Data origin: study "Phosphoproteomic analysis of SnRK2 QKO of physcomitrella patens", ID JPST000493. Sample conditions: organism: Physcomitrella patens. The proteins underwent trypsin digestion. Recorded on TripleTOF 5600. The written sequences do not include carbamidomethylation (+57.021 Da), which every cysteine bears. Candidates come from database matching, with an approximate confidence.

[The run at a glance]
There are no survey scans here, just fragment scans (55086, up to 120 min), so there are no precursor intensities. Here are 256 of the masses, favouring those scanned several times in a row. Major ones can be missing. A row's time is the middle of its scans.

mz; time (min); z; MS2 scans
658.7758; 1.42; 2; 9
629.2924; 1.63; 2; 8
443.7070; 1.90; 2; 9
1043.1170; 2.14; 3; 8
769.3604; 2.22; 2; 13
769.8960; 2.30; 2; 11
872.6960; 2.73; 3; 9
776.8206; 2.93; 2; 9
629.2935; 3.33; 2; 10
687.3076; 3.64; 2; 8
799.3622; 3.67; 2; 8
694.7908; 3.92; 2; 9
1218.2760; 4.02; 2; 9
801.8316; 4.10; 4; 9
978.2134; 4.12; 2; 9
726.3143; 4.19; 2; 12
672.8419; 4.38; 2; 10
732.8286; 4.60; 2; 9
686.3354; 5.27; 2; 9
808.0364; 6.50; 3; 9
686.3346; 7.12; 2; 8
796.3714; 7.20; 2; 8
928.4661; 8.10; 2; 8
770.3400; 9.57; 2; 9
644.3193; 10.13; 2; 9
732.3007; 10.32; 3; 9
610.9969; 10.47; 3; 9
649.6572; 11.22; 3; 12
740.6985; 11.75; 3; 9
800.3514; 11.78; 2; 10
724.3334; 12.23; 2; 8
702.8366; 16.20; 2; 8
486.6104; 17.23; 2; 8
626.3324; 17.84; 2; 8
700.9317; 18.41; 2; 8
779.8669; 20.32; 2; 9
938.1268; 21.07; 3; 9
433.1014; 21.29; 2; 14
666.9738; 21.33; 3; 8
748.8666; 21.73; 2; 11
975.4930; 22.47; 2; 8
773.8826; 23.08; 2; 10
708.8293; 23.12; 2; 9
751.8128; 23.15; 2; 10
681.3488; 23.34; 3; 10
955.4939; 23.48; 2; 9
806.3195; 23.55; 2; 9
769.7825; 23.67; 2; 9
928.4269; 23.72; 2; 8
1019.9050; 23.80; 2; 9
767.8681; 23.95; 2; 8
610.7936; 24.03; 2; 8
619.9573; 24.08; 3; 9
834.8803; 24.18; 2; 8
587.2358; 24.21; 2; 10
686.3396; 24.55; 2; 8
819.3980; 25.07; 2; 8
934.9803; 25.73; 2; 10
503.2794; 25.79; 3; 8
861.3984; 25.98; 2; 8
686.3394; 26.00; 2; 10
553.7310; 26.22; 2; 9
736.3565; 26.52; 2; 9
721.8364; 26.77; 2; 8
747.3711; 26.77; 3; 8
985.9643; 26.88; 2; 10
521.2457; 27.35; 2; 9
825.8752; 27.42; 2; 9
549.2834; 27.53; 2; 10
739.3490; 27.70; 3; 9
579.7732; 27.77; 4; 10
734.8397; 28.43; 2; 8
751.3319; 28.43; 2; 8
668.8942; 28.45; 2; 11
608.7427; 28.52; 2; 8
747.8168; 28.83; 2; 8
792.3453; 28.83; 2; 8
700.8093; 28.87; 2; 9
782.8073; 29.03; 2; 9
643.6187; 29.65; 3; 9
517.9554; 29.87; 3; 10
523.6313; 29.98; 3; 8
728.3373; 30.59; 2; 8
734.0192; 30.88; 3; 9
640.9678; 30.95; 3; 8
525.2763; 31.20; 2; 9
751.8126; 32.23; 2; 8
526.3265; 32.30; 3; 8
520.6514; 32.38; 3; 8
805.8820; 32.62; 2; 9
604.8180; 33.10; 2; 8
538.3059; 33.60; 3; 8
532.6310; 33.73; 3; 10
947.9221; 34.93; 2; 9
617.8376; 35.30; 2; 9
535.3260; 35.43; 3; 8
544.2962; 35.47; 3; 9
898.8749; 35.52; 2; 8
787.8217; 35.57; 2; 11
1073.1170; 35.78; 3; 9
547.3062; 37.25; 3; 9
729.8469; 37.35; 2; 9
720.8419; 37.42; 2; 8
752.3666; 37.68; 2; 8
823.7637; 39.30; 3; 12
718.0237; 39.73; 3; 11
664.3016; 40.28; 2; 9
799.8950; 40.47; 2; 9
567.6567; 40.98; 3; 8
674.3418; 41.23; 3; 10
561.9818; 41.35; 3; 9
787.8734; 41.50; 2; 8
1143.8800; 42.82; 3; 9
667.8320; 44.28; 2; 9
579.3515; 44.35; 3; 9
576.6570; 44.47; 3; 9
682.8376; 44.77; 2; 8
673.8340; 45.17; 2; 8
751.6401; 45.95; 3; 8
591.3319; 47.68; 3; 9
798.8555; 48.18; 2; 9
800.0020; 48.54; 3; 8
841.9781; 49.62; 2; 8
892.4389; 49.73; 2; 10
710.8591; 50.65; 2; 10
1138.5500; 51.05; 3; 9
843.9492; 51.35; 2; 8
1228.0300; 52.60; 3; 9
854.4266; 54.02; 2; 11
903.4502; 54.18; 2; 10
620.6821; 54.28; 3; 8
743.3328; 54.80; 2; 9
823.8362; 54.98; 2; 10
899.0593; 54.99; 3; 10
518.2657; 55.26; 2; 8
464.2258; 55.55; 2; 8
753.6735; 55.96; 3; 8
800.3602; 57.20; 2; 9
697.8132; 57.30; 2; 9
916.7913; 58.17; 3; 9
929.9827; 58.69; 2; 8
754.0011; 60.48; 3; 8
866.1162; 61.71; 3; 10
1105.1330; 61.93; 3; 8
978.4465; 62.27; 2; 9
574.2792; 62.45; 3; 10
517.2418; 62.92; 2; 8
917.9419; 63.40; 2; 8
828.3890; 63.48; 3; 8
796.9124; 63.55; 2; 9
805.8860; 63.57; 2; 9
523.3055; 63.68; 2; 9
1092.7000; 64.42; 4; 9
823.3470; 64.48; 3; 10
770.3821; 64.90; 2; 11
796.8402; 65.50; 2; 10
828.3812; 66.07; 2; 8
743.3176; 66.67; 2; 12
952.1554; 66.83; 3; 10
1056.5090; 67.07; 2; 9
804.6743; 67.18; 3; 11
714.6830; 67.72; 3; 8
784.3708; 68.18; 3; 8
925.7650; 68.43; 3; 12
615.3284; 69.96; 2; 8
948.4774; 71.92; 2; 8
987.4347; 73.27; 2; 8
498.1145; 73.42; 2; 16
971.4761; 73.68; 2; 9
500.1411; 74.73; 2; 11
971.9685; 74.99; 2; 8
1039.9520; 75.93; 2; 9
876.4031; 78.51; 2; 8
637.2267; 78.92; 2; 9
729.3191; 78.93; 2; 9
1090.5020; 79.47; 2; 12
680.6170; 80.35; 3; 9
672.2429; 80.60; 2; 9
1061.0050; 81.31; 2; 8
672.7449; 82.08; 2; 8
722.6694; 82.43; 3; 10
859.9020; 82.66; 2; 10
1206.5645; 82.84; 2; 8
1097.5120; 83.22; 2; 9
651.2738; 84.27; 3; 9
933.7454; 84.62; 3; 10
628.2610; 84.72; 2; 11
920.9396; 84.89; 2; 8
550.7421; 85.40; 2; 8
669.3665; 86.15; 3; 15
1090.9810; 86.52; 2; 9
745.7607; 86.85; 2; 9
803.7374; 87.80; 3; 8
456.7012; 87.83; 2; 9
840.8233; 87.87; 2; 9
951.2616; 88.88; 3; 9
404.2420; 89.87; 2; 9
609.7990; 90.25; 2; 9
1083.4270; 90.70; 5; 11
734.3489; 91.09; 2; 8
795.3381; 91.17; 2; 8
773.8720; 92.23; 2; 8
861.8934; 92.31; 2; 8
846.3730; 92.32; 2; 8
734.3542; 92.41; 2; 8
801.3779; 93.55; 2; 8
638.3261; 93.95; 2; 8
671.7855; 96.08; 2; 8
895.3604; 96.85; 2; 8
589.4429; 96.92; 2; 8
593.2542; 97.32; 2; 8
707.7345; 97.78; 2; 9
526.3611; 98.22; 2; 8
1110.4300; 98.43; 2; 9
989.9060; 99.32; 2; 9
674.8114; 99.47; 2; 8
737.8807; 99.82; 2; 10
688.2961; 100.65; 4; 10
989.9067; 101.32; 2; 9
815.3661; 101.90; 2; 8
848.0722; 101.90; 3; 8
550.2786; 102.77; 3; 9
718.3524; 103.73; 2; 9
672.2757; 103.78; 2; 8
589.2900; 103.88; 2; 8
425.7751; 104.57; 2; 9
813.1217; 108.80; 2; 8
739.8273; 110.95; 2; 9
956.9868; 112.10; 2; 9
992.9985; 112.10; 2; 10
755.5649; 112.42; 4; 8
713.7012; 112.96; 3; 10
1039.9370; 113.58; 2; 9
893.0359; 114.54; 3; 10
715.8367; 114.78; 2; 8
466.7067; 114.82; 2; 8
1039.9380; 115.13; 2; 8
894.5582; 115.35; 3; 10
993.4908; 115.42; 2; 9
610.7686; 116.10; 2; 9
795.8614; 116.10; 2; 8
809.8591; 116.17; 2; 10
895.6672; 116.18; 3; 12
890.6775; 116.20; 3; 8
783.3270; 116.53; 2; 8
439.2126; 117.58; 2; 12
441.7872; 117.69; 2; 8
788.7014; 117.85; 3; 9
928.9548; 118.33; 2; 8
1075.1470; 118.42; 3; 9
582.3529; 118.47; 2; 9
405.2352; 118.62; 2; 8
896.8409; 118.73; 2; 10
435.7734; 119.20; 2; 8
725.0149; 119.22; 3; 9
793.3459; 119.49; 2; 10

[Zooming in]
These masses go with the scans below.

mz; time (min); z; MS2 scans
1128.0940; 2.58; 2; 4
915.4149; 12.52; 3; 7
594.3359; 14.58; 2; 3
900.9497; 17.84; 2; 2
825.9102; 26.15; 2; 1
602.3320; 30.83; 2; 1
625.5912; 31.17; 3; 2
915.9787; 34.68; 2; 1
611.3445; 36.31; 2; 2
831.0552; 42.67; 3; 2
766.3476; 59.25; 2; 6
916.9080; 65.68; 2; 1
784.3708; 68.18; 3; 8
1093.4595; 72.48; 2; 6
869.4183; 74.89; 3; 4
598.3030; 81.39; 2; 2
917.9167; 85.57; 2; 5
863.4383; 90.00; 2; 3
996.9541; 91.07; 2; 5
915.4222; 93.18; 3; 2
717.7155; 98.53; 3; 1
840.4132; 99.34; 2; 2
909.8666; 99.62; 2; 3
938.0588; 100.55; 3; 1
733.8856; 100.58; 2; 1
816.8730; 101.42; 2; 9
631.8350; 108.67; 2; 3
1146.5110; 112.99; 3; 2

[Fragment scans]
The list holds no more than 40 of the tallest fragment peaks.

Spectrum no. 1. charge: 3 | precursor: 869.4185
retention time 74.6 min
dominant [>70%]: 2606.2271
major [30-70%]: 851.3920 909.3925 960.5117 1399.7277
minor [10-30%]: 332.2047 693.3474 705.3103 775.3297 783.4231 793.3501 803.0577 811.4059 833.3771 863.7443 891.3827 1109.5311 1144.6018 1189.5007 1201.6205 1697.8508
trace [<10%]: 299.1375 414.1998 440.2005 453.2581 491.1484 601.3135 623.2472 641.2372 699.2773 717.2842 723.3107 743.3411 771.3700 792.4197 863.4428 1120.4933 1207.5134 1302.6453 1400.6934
Top hit: RLNS[Phospho]ATWPNSPTGPSPAVGAFEAAK
P(correct): 0.90
Next best: nothing close
Labelled peaks: 453.2581 = b4-H3PO4, 601.3135 = y13 2+, 693.3474 = y7, 705.3103 = b6-H2O, 723.3107 = b6, 792.4197 = y8, 811.4059 = b7-H3PO4, 863.7443 = parent-NH3 3+, 891.3827 = b7-H2O, 909.3925 = b7, 960.5117 = y10, 1109.5311 = b10-H3PO4, 1120.4933 = b9, 1144.6018 = y12, 1189.5007 = b10-H2O, 1201.6205 = y13, 1207.5134 = b10, 1302.6453 = y14, 1399.7277 = y15, 1697.8508 = y18, 2606.2271 = parent

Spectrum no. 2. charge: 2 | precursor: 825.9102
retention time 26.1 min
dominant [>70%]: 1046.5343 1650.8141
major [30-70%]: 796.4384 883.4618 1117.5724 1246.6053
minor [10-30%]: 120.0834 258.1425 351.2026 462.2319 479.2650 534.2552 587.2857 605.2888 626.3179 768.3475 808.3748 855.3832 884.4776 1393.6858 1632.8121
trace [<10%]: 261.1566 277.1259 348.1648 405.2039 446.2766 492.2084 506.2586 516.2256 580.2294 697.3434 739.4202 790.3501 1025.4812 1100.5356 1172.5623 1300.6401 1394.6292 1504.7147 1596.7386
Top hit: SGIFEAYSGIFQGFK
P(correct): 0.99
Next best: nothing close
Labelled peaks: 120.0834 = immonium F, 258.1425 = b3, 351.2026 = y3, 462.2319 = y4-NH3, 479.2650 = y4, 506.2586 = a5, 534.2552 = b5, 587.2857 = b6-H2O, 605.2888 = b6, 626.3179 = y5, 697.3434 = y12 2+, 739.4202 = y6, 768.3475 = b7, 796.4384 = y7, 855.3832 = b8, 883.4618 = y8, 1025.4812 = b10, 1046.5343 = y9, 1100.5356 = y10-NH3, 1117.5724 = y10, 1172.5623 = b11, 1246.6053 = y11, 1300.6401 = b12, 1393.6858 = y12, 1504.7147 = b14, 1650.8141 = parent

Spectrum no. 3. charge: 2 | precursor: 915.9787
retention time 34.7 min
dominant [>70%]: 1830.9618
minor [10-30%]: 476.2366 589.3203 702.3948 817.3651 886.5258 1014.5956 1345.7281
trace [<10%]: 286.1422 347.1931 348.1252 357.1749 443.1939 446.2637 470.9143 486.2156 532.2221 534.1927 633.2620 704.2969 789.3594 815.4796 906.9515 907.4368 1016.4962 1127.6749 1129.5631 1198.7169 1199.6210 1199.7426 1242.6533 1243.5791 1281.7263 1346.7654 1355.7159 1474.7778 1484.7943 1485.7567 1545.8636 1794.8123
Top hit: ADVAEM[Oxidation]AIQALLIEEAK
P(correct): 0.99
Next best: nothing close
Labelled peaks: 286.1422 = b3, 347.1931 = y3, 348.1252 = internal AEM[Oxidation], 357.1749 = b4, 476.2366 = y4, 486.2156 = b5, 589.3203 = y5, 633.2620 = b6, 702.3948 = y6, 704.2969 = b7, 815.4796 = y7, 817.3651 = b8, 886.5258 = y8, 1014.5956 = y9, 1127.6749 = y10, 1129.5631 = b11, 1198.7169 = y11, 1242.6533 = b12, 1345.7281 = y12, 1355.7159 = b13, 1474.7778 = y13, 1484.7943 = b14, 1830.9618 = parent

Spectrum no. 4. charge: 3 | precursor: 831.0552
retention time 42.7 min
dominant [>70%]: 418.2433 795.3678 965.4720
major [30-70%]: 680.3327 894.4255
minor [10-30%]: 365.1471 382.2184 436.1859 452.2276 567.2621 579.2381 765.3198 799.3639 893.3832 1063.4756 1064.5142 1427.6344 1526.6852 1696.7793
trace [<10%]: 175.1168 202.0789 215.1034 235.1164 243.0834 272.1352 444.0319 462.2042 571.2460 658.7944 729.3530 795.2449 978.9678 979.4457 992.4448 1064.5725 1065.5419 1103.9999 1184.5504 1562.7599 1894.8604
Top hit: NSYAVPHSEQADQVAVDIDYNR
P(correct): 0.99
Next best: nothing close
Labelled peaks: 175.1168 = y1, 202.0789 = b2, 215.1034 = internal VD, 272.1352 = y2-NH3, 365.1471 = b3, 436.1859 = b4, 452.2276 = y3, 567.2621 = y4, 680.3327 = y5, 795.3678 = y6, 799.3639 = b15 2+, 894.4255 = y7, 965.4720 = y8, 978.9678 = y17 2+, 1184.5504 = b11, 1427.6344 = b13, 1526.6852 = b14, 1696.7793 = b16

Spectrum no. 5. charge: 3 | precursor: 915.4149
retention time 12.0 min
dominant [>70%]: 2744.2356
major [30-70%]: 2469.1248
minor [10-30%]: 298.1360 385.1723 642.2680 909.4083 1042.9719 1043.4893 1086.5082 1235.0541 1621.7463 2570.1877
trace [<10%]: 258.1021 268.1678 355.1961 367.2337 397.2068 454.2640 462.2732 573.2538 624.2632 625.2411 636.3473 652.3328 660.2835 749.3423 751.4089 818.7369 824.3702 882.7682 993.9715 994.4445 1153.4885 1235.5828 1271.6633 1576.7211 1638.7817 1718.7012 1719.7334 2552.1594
Top hit: SSTPAESPAVVPVAEAPSHT[Phospho]PTSDSDK
P(correct): 0.55
Next best: SSTPAESPAVVPVAEAPS[Phospho]HTPTSDSDK (confidence 0.25)
Too few site-determining ions to place the modification firmly.
Labelled peaks under the best match: 268.1678 = internal PAV, 355.1961 = internal SPAV, 367.2337 = internal PAVV, 385.1723 = internal PAES, 397.2068 = internal PVAE, 573.2538 = b6, 642.2680 = b7-H2O, 660.2835 = b7, 749.3423 = y7, 882.7682 = parent-H3PO4 3+, 909.4083 = y17 2+, 994.4445 = y19 2+, 1042.9719 = y20 2+, 1086.5082 = y21 2+, 1235.0541 = y24 2+, 1718.7012 = y16, 2469.1248 = y24, 2552.1594 = y25-H2O, 2570.1877 = y25, 2744.2356 = parent

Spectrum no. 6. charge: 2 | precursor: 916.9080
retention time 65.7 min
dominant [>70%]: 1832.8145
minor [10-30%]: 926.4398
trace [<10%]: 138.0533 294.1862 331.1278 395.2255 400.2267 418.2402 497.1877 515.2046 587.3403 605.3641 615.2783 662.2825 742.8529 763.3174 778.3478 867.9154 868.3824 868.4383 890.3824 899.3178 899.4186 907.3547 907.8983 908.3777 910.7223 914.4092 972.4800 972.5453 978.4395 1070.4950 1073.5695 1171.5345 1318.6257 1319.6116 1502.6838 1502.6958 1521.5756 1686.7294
Top hit: GADSPSFTGSPGS[Phospho]PLTFK
P(correct): 0.98
Next best: nothing close
Labelled peaks: 294.1862 = y2, 331.1278 = b4, 395.2255 = y3, 515.2046 = b6, 605.3641 = y5, 662.2825 = b7, 742.8529 = y14-H2O 2+, 763.3174 = b8, 867.9154 = parent-H3PO4 2+, 907.8983 = parent-H2O 2+, 908.3777 = parent-NH3 2+, 926.4398 = y8, 1070.4950 = y10, 1073.5695 = y11-H3PO4, 1171.5345 = y11, 1318.6257 = y12, 1502.6958 = y14, 1686.7294 = b17, 1832.8145 = parent

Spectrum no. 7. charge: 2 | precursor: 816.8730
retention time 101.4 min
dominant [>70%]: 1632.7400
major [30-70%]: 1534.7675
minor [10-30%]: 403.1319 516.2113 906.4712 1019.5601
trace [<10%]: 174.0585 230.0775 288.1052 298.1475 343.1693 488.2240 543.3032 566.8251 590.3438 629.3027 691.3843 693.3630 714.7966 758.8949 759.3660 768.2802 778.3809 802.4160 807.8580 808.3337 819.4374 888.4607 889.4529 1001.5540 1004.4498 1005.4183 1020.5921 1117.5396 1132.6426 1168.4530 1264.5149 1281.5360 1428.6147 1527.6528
Top hit: [Acetyl]-MNDLLSQTFS[Phospho]ARK
P(correct): 0.90
Next best: [Acetyl]-MNDLLSQT[Phospho]FSARK (confidence 0.05)
Too few site-determining ions to place the modification firmly.
Labelled peaks under the best match: 174.0585 = b1, 288.1052 = b2, 403.1319 = b3, 516.2113 = b4, 566.8251 = y10-H3PO4 2+, 590.3438 = y5-H3PO4, 629.3027 = b5, 691.3843 = y6-H3PO4, 807.8580 = parent-H2O 2+, 819.4374 = y7-H3PO4, 906.4712 = y8-H3PO4, 1004.4498 = y8, 1019.5601 = y9-H3PO4, 1117.5396 = y9, 1132.6426 = y10-H3PO4, 1632.7400 = parent

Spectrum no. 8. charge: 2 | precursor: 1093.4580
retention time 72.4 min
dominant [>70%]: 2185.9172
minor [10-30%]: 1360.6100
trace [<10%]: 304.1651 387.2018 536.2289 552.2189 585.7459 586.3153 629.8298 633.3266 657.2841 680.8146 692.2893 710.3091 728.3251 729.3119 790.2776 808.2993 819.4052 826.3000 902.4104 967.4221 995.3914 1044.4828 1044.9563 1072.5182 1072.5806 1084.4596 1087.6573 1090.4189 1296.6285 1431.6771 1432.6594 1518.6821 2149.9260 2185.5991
Top hit: ASGS[Phospho]PSTSAPPAEM[Oxidation]WLTDER
P(correct): 0.70
Next best: AS[Phospho]GSPSTSAPPAEM[Oxidation]WLTDER (confidence 0.15)
Too few site-determining ions to place the modification firmly.
Labelled peaks under the best match: 304.1651 = y2, 633.3266 = y5, 657.2841 = b8-H3PO4, 680.8146 = y11 2+, 728.3251 = b9-H3PO4, 808.2993 = b9-H2O, 819.4052 = y6, 826.3000 = b9, 902.4104 = y16 2+, 1044.4828 = parent-H3PO4 2+, 1084.4596 = parent-H2O 2+, 1296.6285 = y11-CH4SO, 1360.6100 = y11, 1431.6771 = y12, 1518.6821 = y13, 2185.9172 = parent

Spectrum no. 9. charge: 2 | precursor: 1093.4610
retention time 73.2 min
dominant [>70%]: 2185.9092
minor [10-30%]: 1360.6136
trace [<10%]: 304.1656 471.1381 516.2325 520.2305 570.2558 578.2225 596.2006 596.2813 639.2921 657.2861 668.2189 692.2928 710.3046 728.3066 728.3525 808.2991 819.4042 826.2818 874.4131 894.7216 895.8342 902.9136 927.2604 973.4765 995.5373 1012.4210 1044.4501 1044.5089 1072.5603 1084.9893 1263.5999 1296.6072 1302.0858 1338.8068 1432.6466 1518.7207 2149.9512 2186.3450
Top hit: ASGS[Phospho]PSTSAPPAEM[Oxidation]WLTDER
P(correct): 0.50
Next best: ASGSPST[Phospho]SAPPAEM[Oxidation]WLTDER (confidence 0.10); ASGSPS[Phospho]TSAPPAEM[Oxidation]WLTDER (confidence 0.10); ASGSPSTS[Phospho]APPAEM[Oxidation]WLTDER (confidence 0.10)
Too few site-determining ions to place the modification firmly.
Labelled peaks under the best match: 304.1656 = y2, 520.2305 = y4, 570.2558 = b7-H3PO4, 657.2861 = b8-H3PO4, 668.2189 = b7, 728.3066 = b9-H3PO4, 808.2991 = b9-H2O, 819.4042 = y6, 826.2818 = b9, 1044.4501 = parent-H3PO4 2+, 1296.6072 = y11-CH4SO, 1360.6136 = y11

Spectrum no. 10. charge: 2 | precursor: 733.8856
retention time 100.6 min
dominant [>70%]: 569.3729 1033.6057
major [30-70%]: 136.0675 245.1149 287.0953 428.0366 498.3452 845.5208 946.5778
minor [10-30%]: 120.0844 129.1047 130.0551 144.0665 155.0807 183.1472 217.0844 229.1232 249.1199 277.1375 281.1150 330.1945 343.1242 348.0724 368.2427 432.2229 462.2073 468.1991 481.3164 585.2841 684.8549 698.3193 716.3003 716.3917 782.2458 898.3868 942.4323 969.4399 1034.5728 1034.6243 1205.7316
Top hit: GNDFSTLYAPLIR
P(correct): 0.99
Next best: nothing close
Labelled peaks: 287.0953 = b3, 481.3164 = y4-NH3, 498.3452 = y4, 569.3729 = y5, 845.5208 = y7, 898.3868 = b8, 946.5778 = y8, 969.4399 = b9, 1033.6057 = y9

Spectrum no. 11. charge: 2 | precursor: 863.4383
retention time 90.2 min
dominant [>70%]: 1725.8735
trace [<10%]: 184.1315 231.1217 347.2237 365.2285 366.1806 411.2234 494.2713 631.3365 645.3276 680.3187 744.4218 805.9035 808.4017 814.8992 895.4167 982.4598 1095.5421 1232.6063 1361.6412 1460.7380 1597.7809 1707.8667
Top hit: KHVEHISSYGLGNER
P(correct): 0.99
Next best: nothing close
Labelled peaks: 347.2237 = b3-H2O, 365.2285 = b3, 366.1806 = internal HVE, 494.2713 = b4, 631.3365 = b5, 645.3276 = y6, 744.4218 = b6, 808.4017 = y7, 895.4167 = y8, 982.4598 = y9, 1095.5421 = y10, 1232.6063 = y11, 1361.6412 = y12, 1460.7380 = y13, 1597.7809 = y14, 1725.8735 = parent

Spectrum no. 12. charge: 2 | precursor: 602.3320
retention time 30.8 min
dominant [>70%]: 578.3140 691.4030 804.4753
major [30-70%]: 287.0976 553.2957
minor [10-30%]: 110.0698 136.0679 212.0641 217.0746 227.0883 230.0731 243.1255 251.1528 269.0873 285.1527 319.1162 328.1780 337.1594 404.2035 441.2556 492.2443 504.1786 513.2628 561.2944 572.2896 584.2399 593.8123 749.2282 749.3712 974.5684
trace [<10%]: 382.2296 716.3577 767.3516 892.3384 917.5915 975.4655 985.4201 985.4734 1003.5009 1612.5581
Top hit: DNGLLLHIH[Oxidation]R
P(correct): 0.75
Next best: nothing close
Labelled peaks: 110.0698 = immonium H, 212.0641 = b2-H2O, 230.0731 = b2, 269.0873 = b3-H2O, 285.1527 = internal NGL, 287.0976 = b3, 328.1780 = y2, 404.2035 = internal HIH[Oxidation], 441.2556 = y3, 513.2628 = b5, 561.2944 = y4-NH3, 578.3140 = y4, 593.8123 = parent-NH3 2+, 691.4030 = y5, 804.4753 = y6

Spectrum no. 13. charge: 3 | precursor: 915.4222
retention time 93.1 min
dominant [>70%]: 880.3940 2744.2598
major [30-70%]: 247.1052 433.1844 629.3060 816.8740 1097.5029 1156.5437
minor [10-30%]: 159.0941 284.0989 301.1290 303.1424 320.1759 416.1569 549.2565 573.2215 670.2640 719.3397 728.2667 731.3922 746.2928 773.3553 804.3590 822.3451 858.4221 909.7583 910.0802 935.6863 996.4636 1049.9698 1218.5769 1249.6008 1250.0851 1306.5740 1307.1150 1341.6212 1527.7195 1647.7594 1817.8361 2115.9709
Top hit: YRPSSQYNTPFWTTNQGSPVWNN
P(correct): 0.90
Next best: nothing close
Labelled peaks: 159.0941 = immonium W, 247.1052 = y2, 301.1290 = internal WN, 303.1424 = b2-NH3, 320.1759 = b2, 416.1569 = y3-NH3, 433.1844 = y3, 549.2565 = b9 2+, 629.3060 = y5, 719.3397 = b6, 773.3553 = y7, 909.7583 = parent-NH3 3+, 996.4636 = b8, 1049.9698 = b18-NH3 2+, 1097.5029 = b9, 1156.5437 = b20 2+, 1249.6008 = b21 2+, 1341.6212 = b11, 1527.7195 = b12, 1647.7594 = y14, 2115.9709 = b18, 2744.2598 = parent

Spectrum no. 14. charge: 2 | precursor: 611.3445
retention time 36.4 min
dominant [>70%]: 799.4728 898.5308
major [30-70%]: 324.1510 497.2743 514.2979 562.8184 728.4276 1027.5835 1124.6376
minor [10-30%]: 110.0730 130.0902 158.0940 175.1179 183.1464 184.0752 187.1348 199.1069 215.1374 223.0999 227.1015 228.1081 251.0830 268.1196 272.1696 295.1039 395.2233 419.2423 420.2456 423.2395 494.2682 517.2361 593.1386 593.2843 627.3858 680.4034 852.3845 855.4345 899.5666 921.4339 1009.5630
Top hit: PPEVATLPLER
P(correct): 0.99
Next best: nothing close
Labelled peaks: 158.0940 = y1-NH3, 175.1179 = y1, 199.1069 = internal PE-CO, 215.1374 = internal TL, 227.1015 = internal PE, 324.1510 = b3, 494.2682 = b5, 497.2743 = y4-NH3, 514.2979 = y4, 562.8184 = y10 2+, 627.3858 = y5, 728.4276 = y6, 799.4728 = y7, 898.5308 = y8, 1009.5630 = y9-H2O, 1027.5835 = y9, 1124.6376 = y10

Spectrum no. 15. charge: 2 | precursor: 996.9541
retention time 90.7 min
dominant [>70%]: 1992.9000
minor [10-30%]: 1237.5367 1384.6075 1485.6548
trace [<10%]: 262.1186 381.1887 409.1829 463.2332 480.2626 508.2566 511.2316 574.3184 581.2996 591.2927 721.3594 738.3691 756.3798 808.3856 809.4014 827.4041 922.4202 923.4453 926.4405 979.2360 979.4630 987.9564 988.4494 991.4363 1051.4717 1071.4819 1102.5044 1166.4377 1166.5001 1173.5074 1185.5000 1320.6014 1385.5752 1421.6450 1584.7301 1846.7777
Top hit: GFGFVTFADENSM[Oxidation]NEAIK
P(correct): 0.99
Next best: nothing close
Labelled peaks: 262.1186 = b3, 409.1829 = b4, 480.2626 = a5, 508.2566 = b5, 574.3184 = y5, 591.2927 = b6-H2O, 721.3594 = y6, 738.3691 = b7-H2O, 756.3798 = b7, 808.3856 = y7, 809.4014 = b8-H2O, 827.4041 = b8, 922.4202 = y8, 987.9564 = parent-H2O 2+, 988.4494 = parent-NH3 2+, 1051.4717 = y9, 1071.4819 = b10, 1102.5044 = y10-CH4SO, 1166.5001 = y10, 1185.5000 = b11, 1237.5367 = y11, 1320.6014 = y12-CH4SO, 1384.6075 = y12, 1421.6450 = y13-CH4SO, 1485.6548 = y13, 1584.7301 = y14, 1846.7777 = b17, 1992.9000 = parent

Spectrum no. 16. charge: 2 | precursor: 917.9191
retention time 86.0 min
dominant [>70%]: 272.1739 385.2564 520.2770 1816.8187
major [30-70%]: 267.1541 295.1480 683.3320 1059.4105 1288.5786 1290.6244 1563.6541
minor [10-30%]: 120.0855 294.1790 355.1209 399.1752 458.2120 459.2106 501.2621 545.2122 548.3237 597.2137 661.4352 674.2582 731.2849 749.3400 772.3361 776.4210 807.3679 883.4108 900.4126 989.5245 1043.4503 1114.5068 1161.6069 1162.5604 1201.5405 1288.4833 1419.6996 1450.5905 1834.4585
Top hit: [Acetyl]-MQNEEGDNVDLYIPR
P(correct): 0.99
Next best: nothing close
Labelled peaks: 272.1739 = y2, 385.2564 = y3, 545.2122 = b4, 548.3237 = y4, 674.2582 = b5, 731.2849 = b6, 776.4210 = y6, 989.5245 = y8, 1059.4105 = b9, 1161.6069 = y10, 1290.6244 = y11, 1419.6996 = y12, 1450.5905 = b12, 1563.6541 = b13

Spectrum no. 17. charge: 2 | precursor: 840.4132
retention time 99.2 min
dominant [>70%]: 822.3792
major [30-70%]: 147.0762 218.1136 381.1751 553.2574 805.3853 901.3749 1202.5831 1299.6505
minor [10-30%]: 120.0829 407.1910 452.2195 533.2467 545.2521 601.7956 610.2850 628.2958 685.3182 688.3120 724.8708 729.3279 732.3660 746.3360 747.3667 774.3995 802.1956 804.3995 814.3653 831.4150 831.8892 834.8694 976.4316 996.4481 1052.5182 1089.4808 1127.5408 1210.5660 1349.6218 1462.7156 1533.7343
Top hit: EAAGEGIGESIITAYAQ
P(correct): 0.99
Next best: nothing close
Labelled peaks: 147.0762 = y1, 218.1136 = y2, 381.1751 = y3, 407.1910 = internal TAYA, 452.2195 = y4, 553.2574 = y5, 610.2850 = b7-H2O, 628.2958 = b7, 685.3182 = b8, 814.3653 = b9, 831.4150 = parent-H2O 2+, 831.8892 = parent-NH3 2+, 901.3749 = b10, 996.4481 = b11-H2O, 1052.5182 = y10, 1127.5408 = b12, 1299.6505 = b14, 1462.7156 = b15, 1533.7343 = b16

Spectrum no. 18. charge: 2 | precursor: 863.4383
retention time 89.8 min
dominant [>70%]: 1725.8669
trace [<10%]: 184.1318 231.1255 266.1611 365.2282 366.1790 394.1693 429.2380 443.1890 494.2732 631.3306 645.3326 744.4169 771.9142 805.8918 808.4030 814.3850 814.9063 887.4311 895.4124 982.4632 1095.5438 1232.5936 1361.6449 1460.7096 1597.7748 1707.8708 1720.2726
Same precursor as scan 11 and at about the same time. Shared peaks include that scan's y6, y7, y9, y10, y11, y12, y13 and y14.
Top hit: KHVEHISSYGLGNER
P(correct): 0.99
Next best: nothing close
Labelled peaks: 266.1611 = b2, 365.2282 = b3, 366.1790 = internal HVE, 494.2732 = b4, 631.3306 = b5, 645.3326 = y6, 744.4169 = b6, 808.4030 = y7, 982.4632 = y9, 1095.5438 = y10, 1232.5936 = y11, 1361.6449 = y12, 1460.7096 = y13, 1597.7748 = y14, 1725.8669 = parent

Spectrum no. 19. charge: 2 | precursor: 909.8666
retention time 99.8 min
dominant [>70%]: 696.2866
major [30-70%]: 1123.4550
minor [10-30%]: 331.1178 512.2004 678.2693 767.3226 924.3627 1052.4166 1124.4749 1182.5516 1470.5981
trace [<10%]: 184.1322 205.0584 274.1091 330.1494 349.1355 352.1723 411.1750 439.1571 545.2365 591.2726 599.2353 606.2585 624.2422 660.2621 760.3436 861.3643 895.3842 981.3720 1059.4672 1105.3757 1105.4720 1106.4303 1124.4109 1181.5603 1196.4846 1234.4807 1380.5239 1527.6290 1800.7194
Top hit: M[Oxidation]YQGGAGGGEGAAPSYGGTD
P(correct): 0.99
Next best: nothing close
Labelled peaks: 349.1355 = y4, 411.1750 = a3, 439.1571 = b3, 512.2004 = y5, 599.2353 = y6, 624.2422 = b6, 678.2693 = y7-H2O, 696.2866 = y7, 767.3226 = y8, 895.3842 = y10, 924.3627 = b10, 981.3720 = b11, 1052.4166 = b12, 1106.4303 = b13-NH3, 1123.4550 = b13, 1470.5981 = b16, 1527.6290 = b17

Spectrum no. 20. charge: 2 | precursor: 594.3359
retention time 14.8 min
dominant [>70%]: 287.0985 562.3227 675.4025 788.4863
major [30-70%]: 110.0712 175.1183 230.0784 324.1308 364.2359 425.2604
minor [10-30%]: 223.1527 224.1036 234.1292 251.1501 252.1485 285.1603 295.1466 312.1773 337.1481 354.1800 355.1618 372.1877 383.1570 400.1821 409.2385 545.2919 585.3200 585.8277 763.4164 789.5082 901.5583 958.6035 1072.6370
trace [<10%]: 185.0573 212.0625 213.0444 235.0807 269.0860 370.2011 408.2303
Top hit: DNGLLLHIHR
P(correct): 0.99
Next best: nothing close
Labelled peaks: 110.0712 = immonium H, 175.1183 = y1, 212.0625 = b2-H2O, 223.1527 = internal LH-CO, 230.0784 = b2, 251.1501 = internal LH, 269.0860 = b3-H2O, 287.0985 = b3, 295.1466 = y2-NH3, 312.1773 = y2, 364.2359 = internal LLH, 372.1877 = a4, 383.1570 = b4-NH3, 400.1821 = b4, 408.2303 = y3-NH3, 425.2604 = y3, 545.2919 = y4-NH3, 562.3227 = y4, 585.8277 = parent-NH3 2+, 675.4025 = y5, 763.4164 = b7, 788.4863 = y6, 958.6035 = y8, 1072.6370 = y9

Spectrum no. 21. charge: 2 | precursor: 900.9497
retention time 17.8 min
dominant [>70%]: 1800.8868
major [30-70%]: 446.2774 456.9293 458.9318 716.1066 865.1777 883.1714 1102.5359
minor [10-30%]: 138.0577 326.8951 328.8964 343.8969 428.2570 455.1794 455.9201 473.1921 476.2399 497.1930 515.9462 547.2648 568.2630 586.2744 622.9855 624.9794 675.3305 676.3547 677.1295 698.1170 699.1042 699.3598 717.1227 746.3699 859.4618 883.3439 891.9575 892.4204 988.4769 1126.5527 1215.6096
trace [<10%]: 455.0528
Top hit: EVEDLINELAGAAEAEK
P(correct): 0.99
Next best: nothing close
Labelled peaks: 455.1794 = b4-H2O, 473.1921 = b4, 476.2399 = y4, 547.2648 = y5, 568.2630 = b5-H2O, 586.2744 = b5, 675.3305 = y7, 699.3598 = b6, 746.3699 = y8, 859.4618 = y9, 891.9575 = parent-H2O 2+, 892.4204 = parent-NH3 2+, 988.4769 = y10, 1102.5359 = y11, 1126.5527 = b10, 1215.6096 = y12, 1800.8868 = parent

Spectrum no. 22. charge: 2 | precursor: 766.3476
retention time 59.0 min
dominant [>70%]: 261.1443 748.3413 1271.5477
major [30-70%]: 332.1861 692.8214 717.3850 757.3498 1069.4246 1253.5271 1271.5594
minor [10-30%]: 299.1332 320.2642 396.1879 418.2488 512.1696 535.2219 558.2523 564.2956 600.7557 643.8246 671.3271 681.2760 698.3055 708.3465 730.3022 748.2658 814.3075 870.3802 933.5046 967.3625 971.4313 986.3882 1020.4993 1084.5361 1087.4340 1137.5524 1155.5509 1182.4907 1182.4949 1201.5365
Top hit: SSSGLS[Phospho]SQTATLALE
P(correct): 0.25
Next best: SSS[Phospho]GLSSQTATLALE (confidence 0.15); SSSGLSS[Phospho]QTATLALE (confidence 0.15); SS[Phospho]SGLSSQTATLALE (confidence 0.15)
Too few site-determining ions to place the modification firmly.
Labelled peaks under the best match: 261.1443 = y2, 332.1861 = y3, 757.3498 = parent-H2O 2+, 814.3075 = b8, 933.5046 = y9, 986.3882 = b10, 1069.4246 = b11-H2O, 1087.4340 = b11, 1182.4949 = b12-H2O, 1253.5271 = b13-H2O, 1271.5477 = b13

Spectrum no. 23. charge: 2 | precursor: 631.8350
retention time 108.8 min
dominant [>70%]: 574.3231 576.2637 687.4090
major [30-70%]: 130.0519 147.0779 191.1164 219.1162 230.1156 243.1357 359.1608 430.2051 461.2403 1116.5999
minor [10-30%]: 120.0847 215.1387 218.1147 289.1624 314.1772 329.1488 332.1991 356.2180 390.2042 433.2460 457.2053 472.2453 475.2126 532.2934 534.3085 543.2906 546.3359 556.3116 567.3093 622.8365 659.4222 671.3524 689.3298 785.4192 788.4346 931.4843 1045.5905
Top hit: AFIELLTQEAQ
P(correct): 0.99
Next best: nothing close
Labelled peaks: 130.0519 = y1-NH3, 147.0779 = y1, 191.1164 = a2, 215.1387 = internal LT, 218.1147 = y2, 219.1162 = b2, 230.1156 = internal TQ, 243.1357 = internal IE, 329.1488 = y3-H2O, 332.1991 = b3, 356.2180 = internal IEL, 359.1608 = internal TQE, 390.2042 = internal FIE, 433.2460 = a4, 457.2053 = y4-H2O, 461.2403 = b4, 472.2453 = internal LTQE, 475.2126 = y4, 556.3116 = b5-H2O, 574.3231 = b5, 576.2637 = y5, 622.8365 = parent-H2O 2+, 671.3524 = y6-H2O, 687.4090 = b6, 785.4192 = y7-NH3, 931.4843 = y8, 1116.5999 = b10

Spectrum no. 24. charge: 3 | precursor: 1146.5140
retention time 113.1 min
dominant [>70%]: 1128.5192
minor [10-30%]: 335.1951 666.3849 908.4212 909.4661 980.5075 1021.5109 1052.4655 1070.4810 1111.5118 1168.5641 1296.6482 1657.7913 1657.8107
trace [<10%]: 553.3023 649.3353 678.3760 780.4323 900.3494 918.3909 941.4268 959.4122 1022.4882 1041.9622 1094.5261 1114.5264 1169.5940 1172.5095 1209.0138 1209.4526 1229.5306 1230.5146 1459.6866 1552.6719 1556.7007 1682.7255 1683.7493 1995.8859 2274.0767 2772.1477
Top hit: VEPNLLNEANNM[Oxidation]SNGS[Phospho]PTYQFLDDTEISTK
P(correct): 0.85
Next best: VEPNLLNEANNM[Oxidation]S[Phospho]NGSPTYQFLDDTEISTK (confidence 0.05)
Too few site-determining ions to place the modification firmly.
Labelled peaks under the best match: 335.1951 = y3, 553.3023 = b5, 666.3849 = b6, 678.3760 = y6, 780.4323 = b7, 908.4212 = y8, 909.4661 = b8, 941.4268 = y16 2+, 980.5075 = b9, 1021.5109 = y9, 1041.9622 = y18 2+, 1070.4810 = y28 3+, 1094.5261 = b10, 1168.5641 = y10, 1172.5095 = y20 2+, 1229.5306 = y21 2+, 1296.6482 = y11, 1459.6866 = y12, 1556.7007 = b14, 1657.7913 = y14, 1682.7255 = b16-H3PO4, 1995.8859 = y17, 2772.1477 = y24

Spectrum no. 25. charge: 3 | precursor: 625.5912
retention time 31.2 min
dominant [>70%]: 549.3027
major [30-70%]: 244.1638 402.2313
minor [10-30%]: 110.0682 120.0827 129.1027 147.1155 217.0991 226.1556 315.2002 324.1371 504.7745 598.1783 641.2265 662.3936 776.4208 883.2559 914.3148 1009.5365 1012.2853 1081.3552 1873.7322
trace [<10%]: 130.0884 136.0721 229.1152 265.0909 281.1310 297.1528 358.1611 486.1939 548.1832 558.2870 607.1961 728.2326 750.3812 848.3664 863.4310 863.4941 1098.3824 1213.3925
Top hit: GSGFHS[Phospho]DDESNIFSAPK
P(correct): 0.60
Next best: GS[Phospho]GFHSDDESNIFSAPK (confidence 0.40)
Too few site-determining ions to place the modification firmly.
Labelled peaks under the best match: 110.0682 = immonium H, 120.0827 = immonium F, 129.1027 = y1-H2O, 130.0884 = y1-NH3, 147.1155 = y1, 226.1556 = y2-H2O, 244.1638 = y2, 315.2002 = y3, 402.2313 = y4, 549.3027 = y5, 598.1783 = b11-H2O 2+, 607.1961 = b11 2+, 662.3936 = y6, 776.4208 = y7, 883.2559 = b8, 914.3148 = b9-H3PO4, 1012.2853 = b9, 1213.3925 = b11

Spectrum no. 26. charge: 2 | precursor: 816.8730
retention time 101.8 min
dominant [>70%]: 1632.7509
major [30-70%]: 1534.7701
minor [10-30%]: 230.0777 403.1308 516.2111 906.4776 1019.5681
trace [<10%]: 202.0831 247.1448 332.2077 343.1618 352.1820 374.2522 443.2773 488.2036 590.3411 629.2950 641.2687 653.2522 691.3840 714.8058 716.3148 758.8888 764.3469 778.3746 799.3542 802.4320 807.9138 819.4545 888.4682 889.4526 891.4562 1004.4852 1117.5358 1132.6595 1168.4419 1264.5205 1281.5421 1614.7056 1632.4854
The same precursor as scan 7 and at about the same time. Recurring here: scan 7's b3, b4, b5 and y9.
Top hit: [Acetyl]-MNDLLSQTFS[Phospho]ARK
P(correct): 0.98
Next best: nothing close
Labelled peaks: 343.1618 = internal NDL, 374.2522 = y3, 403.1308 = b3, 443.2773 = y4-H3PO4, 516.2111 = b4, 590.3411 = y5-H3PO4, 629.2950 = b5, 691.3840 = y6-H3PO4, 716.3148 = b6, 819.4545 = y7-H3PO4, 906.4776 = y8-H3PO4, 1019.5681 = y9-H3PO4, 1117.5358 = y9, 1132.6595 = y10-H3PO4, 1632.7509 = parent

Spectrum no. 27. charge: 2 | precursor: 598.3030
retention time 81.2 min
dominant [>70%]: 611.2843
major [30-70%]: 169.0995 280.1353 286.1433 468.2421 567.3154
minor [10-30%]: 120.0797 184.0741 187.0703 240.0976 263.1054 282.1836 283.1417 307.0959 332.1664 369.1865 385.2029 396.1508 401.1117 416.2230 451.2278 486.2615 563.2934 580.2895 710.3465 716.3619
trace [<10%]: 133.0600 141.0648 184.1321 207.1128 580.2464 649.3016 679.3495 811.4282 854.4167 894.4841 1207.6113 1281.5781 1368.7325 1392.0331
Top hit: DAVVTVPAYFN
P(correct): 0.99
Next best: nothing close
Labelled peaks: 120.0797 = immonium F, 133.0600 = y1, 187.0703 = b2, 263.1054 = y2-NH3, 286.1433 = b3, 385.2029 = b4, 468.2421 = b5-H2O, 486.2615 = b5, 567.3154 = b6-H2O, 611.2843 = y5, 710.3465 = y6

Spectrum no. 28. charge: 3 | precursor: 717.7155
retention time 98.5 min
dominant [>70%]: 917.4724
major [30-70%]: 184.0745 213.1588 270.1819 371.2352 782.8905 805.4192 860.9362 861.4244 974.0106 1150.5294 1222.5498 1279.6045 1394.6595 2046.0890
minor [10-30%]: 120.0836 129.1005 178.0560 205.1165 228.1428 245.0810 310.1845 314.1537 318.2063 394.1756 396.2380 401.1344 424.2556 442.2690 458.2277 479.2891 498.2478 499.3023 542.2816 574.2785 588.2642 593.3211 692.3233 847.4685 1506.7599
Top hit: GVITAEDTELAVQHGAAGIIVS
P(correct): 0.90
Next best: nothing close
Labelled peaks: 129.1005 = a2, 205.1165 = y2, 270.1819 = b3, 318.2063 = y3, 371.2352 = b4, 424.2556 = b5-H2O, 442.2690 = b5, 860.9362 = b18 2+, 917.4724 = b19 2+, 974.0106 = b20 2+, 2046.0890 = b21

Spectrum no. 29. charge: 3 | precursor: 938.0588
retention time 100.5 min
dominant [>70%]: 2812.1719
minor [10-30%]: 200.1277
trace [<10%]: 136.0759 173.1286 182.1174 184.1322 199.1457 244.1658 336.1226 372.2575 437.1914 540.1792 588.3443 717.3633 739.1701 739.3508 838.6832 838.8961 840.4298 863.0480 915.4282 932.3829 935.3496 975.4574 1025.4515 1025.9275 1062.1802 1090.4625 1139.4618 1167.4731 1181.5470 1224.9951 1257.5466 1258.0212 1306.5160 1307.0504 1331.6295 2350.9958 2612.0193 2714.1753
Top hit: SLYGDEGYGS[Phospho]RTDNNQEEESEKPK
P(correct): 0.55
Next best: SLYGDEGYGSRT[Phospho]DNNQEEESEKPK (confidence 0.35)
Too few site-determining ions to place the modification firmly.
Labelled peaks under the best match: 136.0759 = immonium Y, 173.1286 = a2, 244.1658 = y2, 372.2575 = y3, 540.1792 = internal S[Phospho]RTD, 588.3443 = y5, 915.4282 = y16-H3PO4 2+, 932.3829 = parent-NH3 3+, 975.4574 = y8, 1025.4515 = y18-H3PO4 2+, 1224.9951 = y21 2+, 1257.5466 = y22-H3PO4 2+, 1306.5160 = y22 2+, 1331.6295 = y11, 2350.9958 = y21-H3PO4, 2612.0193 = y22

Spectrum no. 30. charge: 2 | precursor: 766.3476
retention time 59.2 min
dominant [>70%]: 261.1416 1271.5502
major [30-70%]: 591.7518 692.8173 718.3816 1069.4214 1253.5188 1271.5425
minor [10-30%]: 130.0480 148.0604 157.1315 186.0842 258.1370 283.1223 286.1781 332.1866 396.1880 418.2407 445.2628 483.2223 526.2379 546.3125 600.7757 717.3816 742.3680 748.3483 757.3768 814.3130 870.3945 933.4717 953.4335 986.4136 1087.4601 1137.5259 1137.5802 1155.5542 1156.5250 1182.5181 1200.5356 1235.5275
Top hit: SSSGLS[Phospho]SQTATLALE
P(correct): 0.45
Next best: SSSGLSS[Phospho]QTATLALE (confidence 0.25); SSS[Phospho]GLSSQTATLALE (confidence 0.10); SSSGLSSQT[Phospho]ATLALE (confidence 0.05)
Too few site-determining ions to place the modification firmly.
Labelled peaks under the best match: 130.0480 = y1-H2O, 148.0604 = y1, 261.1416 = y2, 286.1781 = internal ATL, 332.1866 = y3, 445.2628 = y4, 546.3125 = y5, 814.3130 = b8, 933.4717 = y9, 1069.4214 = b11-H2O, 1182.5181 = b12-H2O, 1200.5356 = b12, 1253.5188 = b13-H2O, 1271.5502 = b13

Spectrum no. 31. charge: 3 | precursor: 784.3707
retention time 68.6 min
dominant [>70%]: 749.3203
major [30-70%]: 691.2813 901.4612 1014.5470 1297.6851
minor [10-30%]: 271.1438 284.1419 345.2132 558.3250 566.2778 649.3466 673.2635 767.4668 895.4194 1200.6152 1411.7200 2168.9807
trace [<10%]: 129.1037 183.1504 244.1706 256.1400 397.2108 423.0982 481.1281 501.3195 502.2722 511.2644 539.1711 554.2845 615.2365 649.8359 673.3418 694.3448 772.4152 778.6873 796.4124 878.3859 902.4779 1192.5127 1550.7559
Top hit: unassigned

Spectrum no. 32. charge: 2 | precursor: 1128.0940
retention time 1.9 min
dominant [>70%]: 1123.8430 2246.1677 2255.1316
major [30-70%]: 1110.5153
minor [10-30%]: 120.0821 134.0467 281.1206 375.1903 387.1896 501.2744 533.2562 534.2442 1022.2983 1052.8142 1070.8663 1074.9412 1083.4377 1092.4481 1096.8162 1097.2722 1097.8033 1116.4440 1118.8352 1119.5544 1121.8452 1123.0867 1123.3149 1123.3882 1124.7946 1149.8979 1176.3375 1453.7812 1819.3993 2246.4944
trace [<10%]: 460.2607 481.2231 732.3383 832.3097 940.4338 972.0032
Top hit: not identified

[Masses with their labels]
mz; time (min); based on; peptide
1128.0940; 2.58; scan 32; unassigned
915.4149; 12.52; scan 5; SSTPAESPAVVPVAEAPSHT[Phospho]PTSDSDK (site uncertain)
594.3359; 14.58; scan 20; DNGLLLHIHR
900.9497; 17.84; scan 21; EVEDLINELAGAAEAEK
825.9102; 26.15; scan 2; SGIFEAYSGIFQGFK
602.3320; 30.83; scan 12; DNGLLLHIH[Oxidation]R (uncertain)
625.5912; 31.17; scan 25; GSGFHS[Phospho]DDESNIFSAPK (site uncertain)
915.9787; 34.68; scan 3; ADVAEM[Oxidation]AIQALLIEEAK
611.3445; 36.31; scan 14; PPEVATLPLER
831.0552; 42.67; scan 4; NSYAVPHSEQADQVAVDIDYNR
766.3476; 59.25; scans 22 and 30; SSSGLS[Phospho]SQTATLALE (site uncertain)
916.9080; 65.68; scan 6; GADSPSFTGSPGS[Phospho]PLTFK
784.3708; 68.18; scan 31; unassigned
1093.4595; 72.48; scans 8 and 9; ASGS[Phospho]PSTSAPPAEM[Oxidation]WLTDER (site uncertain)
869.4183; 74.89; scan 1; RLNS[Phospho]ATWPNSPTGPSPAVGAFEAAK
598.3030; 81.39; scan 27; DAVVTVPAYFN
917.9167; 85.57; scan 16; [Acetyl]-MQNEEGDNVDLYIPR
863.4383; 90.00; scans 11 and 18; KHVEHISSYGLGNER
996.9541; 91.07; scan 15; GFGFVTFADENSM[Oxidation]NEAIK
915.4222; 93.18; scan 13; YRPSSQYNTPFWTTNQGSPVWNN
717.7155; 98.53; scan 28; GVITAEDTELAVQHGAAGIIVS
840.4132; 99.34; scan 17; EAAGEGIGESIITAYAQ
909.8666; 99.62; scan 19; M[Oxidation]YQGGAGGGEGAAPSYGGTD
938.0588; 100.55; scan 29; SLYGDEGYGS[Phospho]RTDNNQEEESEKPK (site uncertain)
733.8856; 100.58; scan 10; GNDFSTLYAPLIR
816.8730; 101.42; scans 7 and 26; [Acetyl]-MNDLLSQTFS[Phospho]ARK
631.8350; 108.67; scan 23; AFIELLTQEAQ
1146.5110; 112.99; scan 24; VEPNLLNEANNM[Oxidation]SNGS[Phospho]PTYQFLDDTEISTK (site uncertain)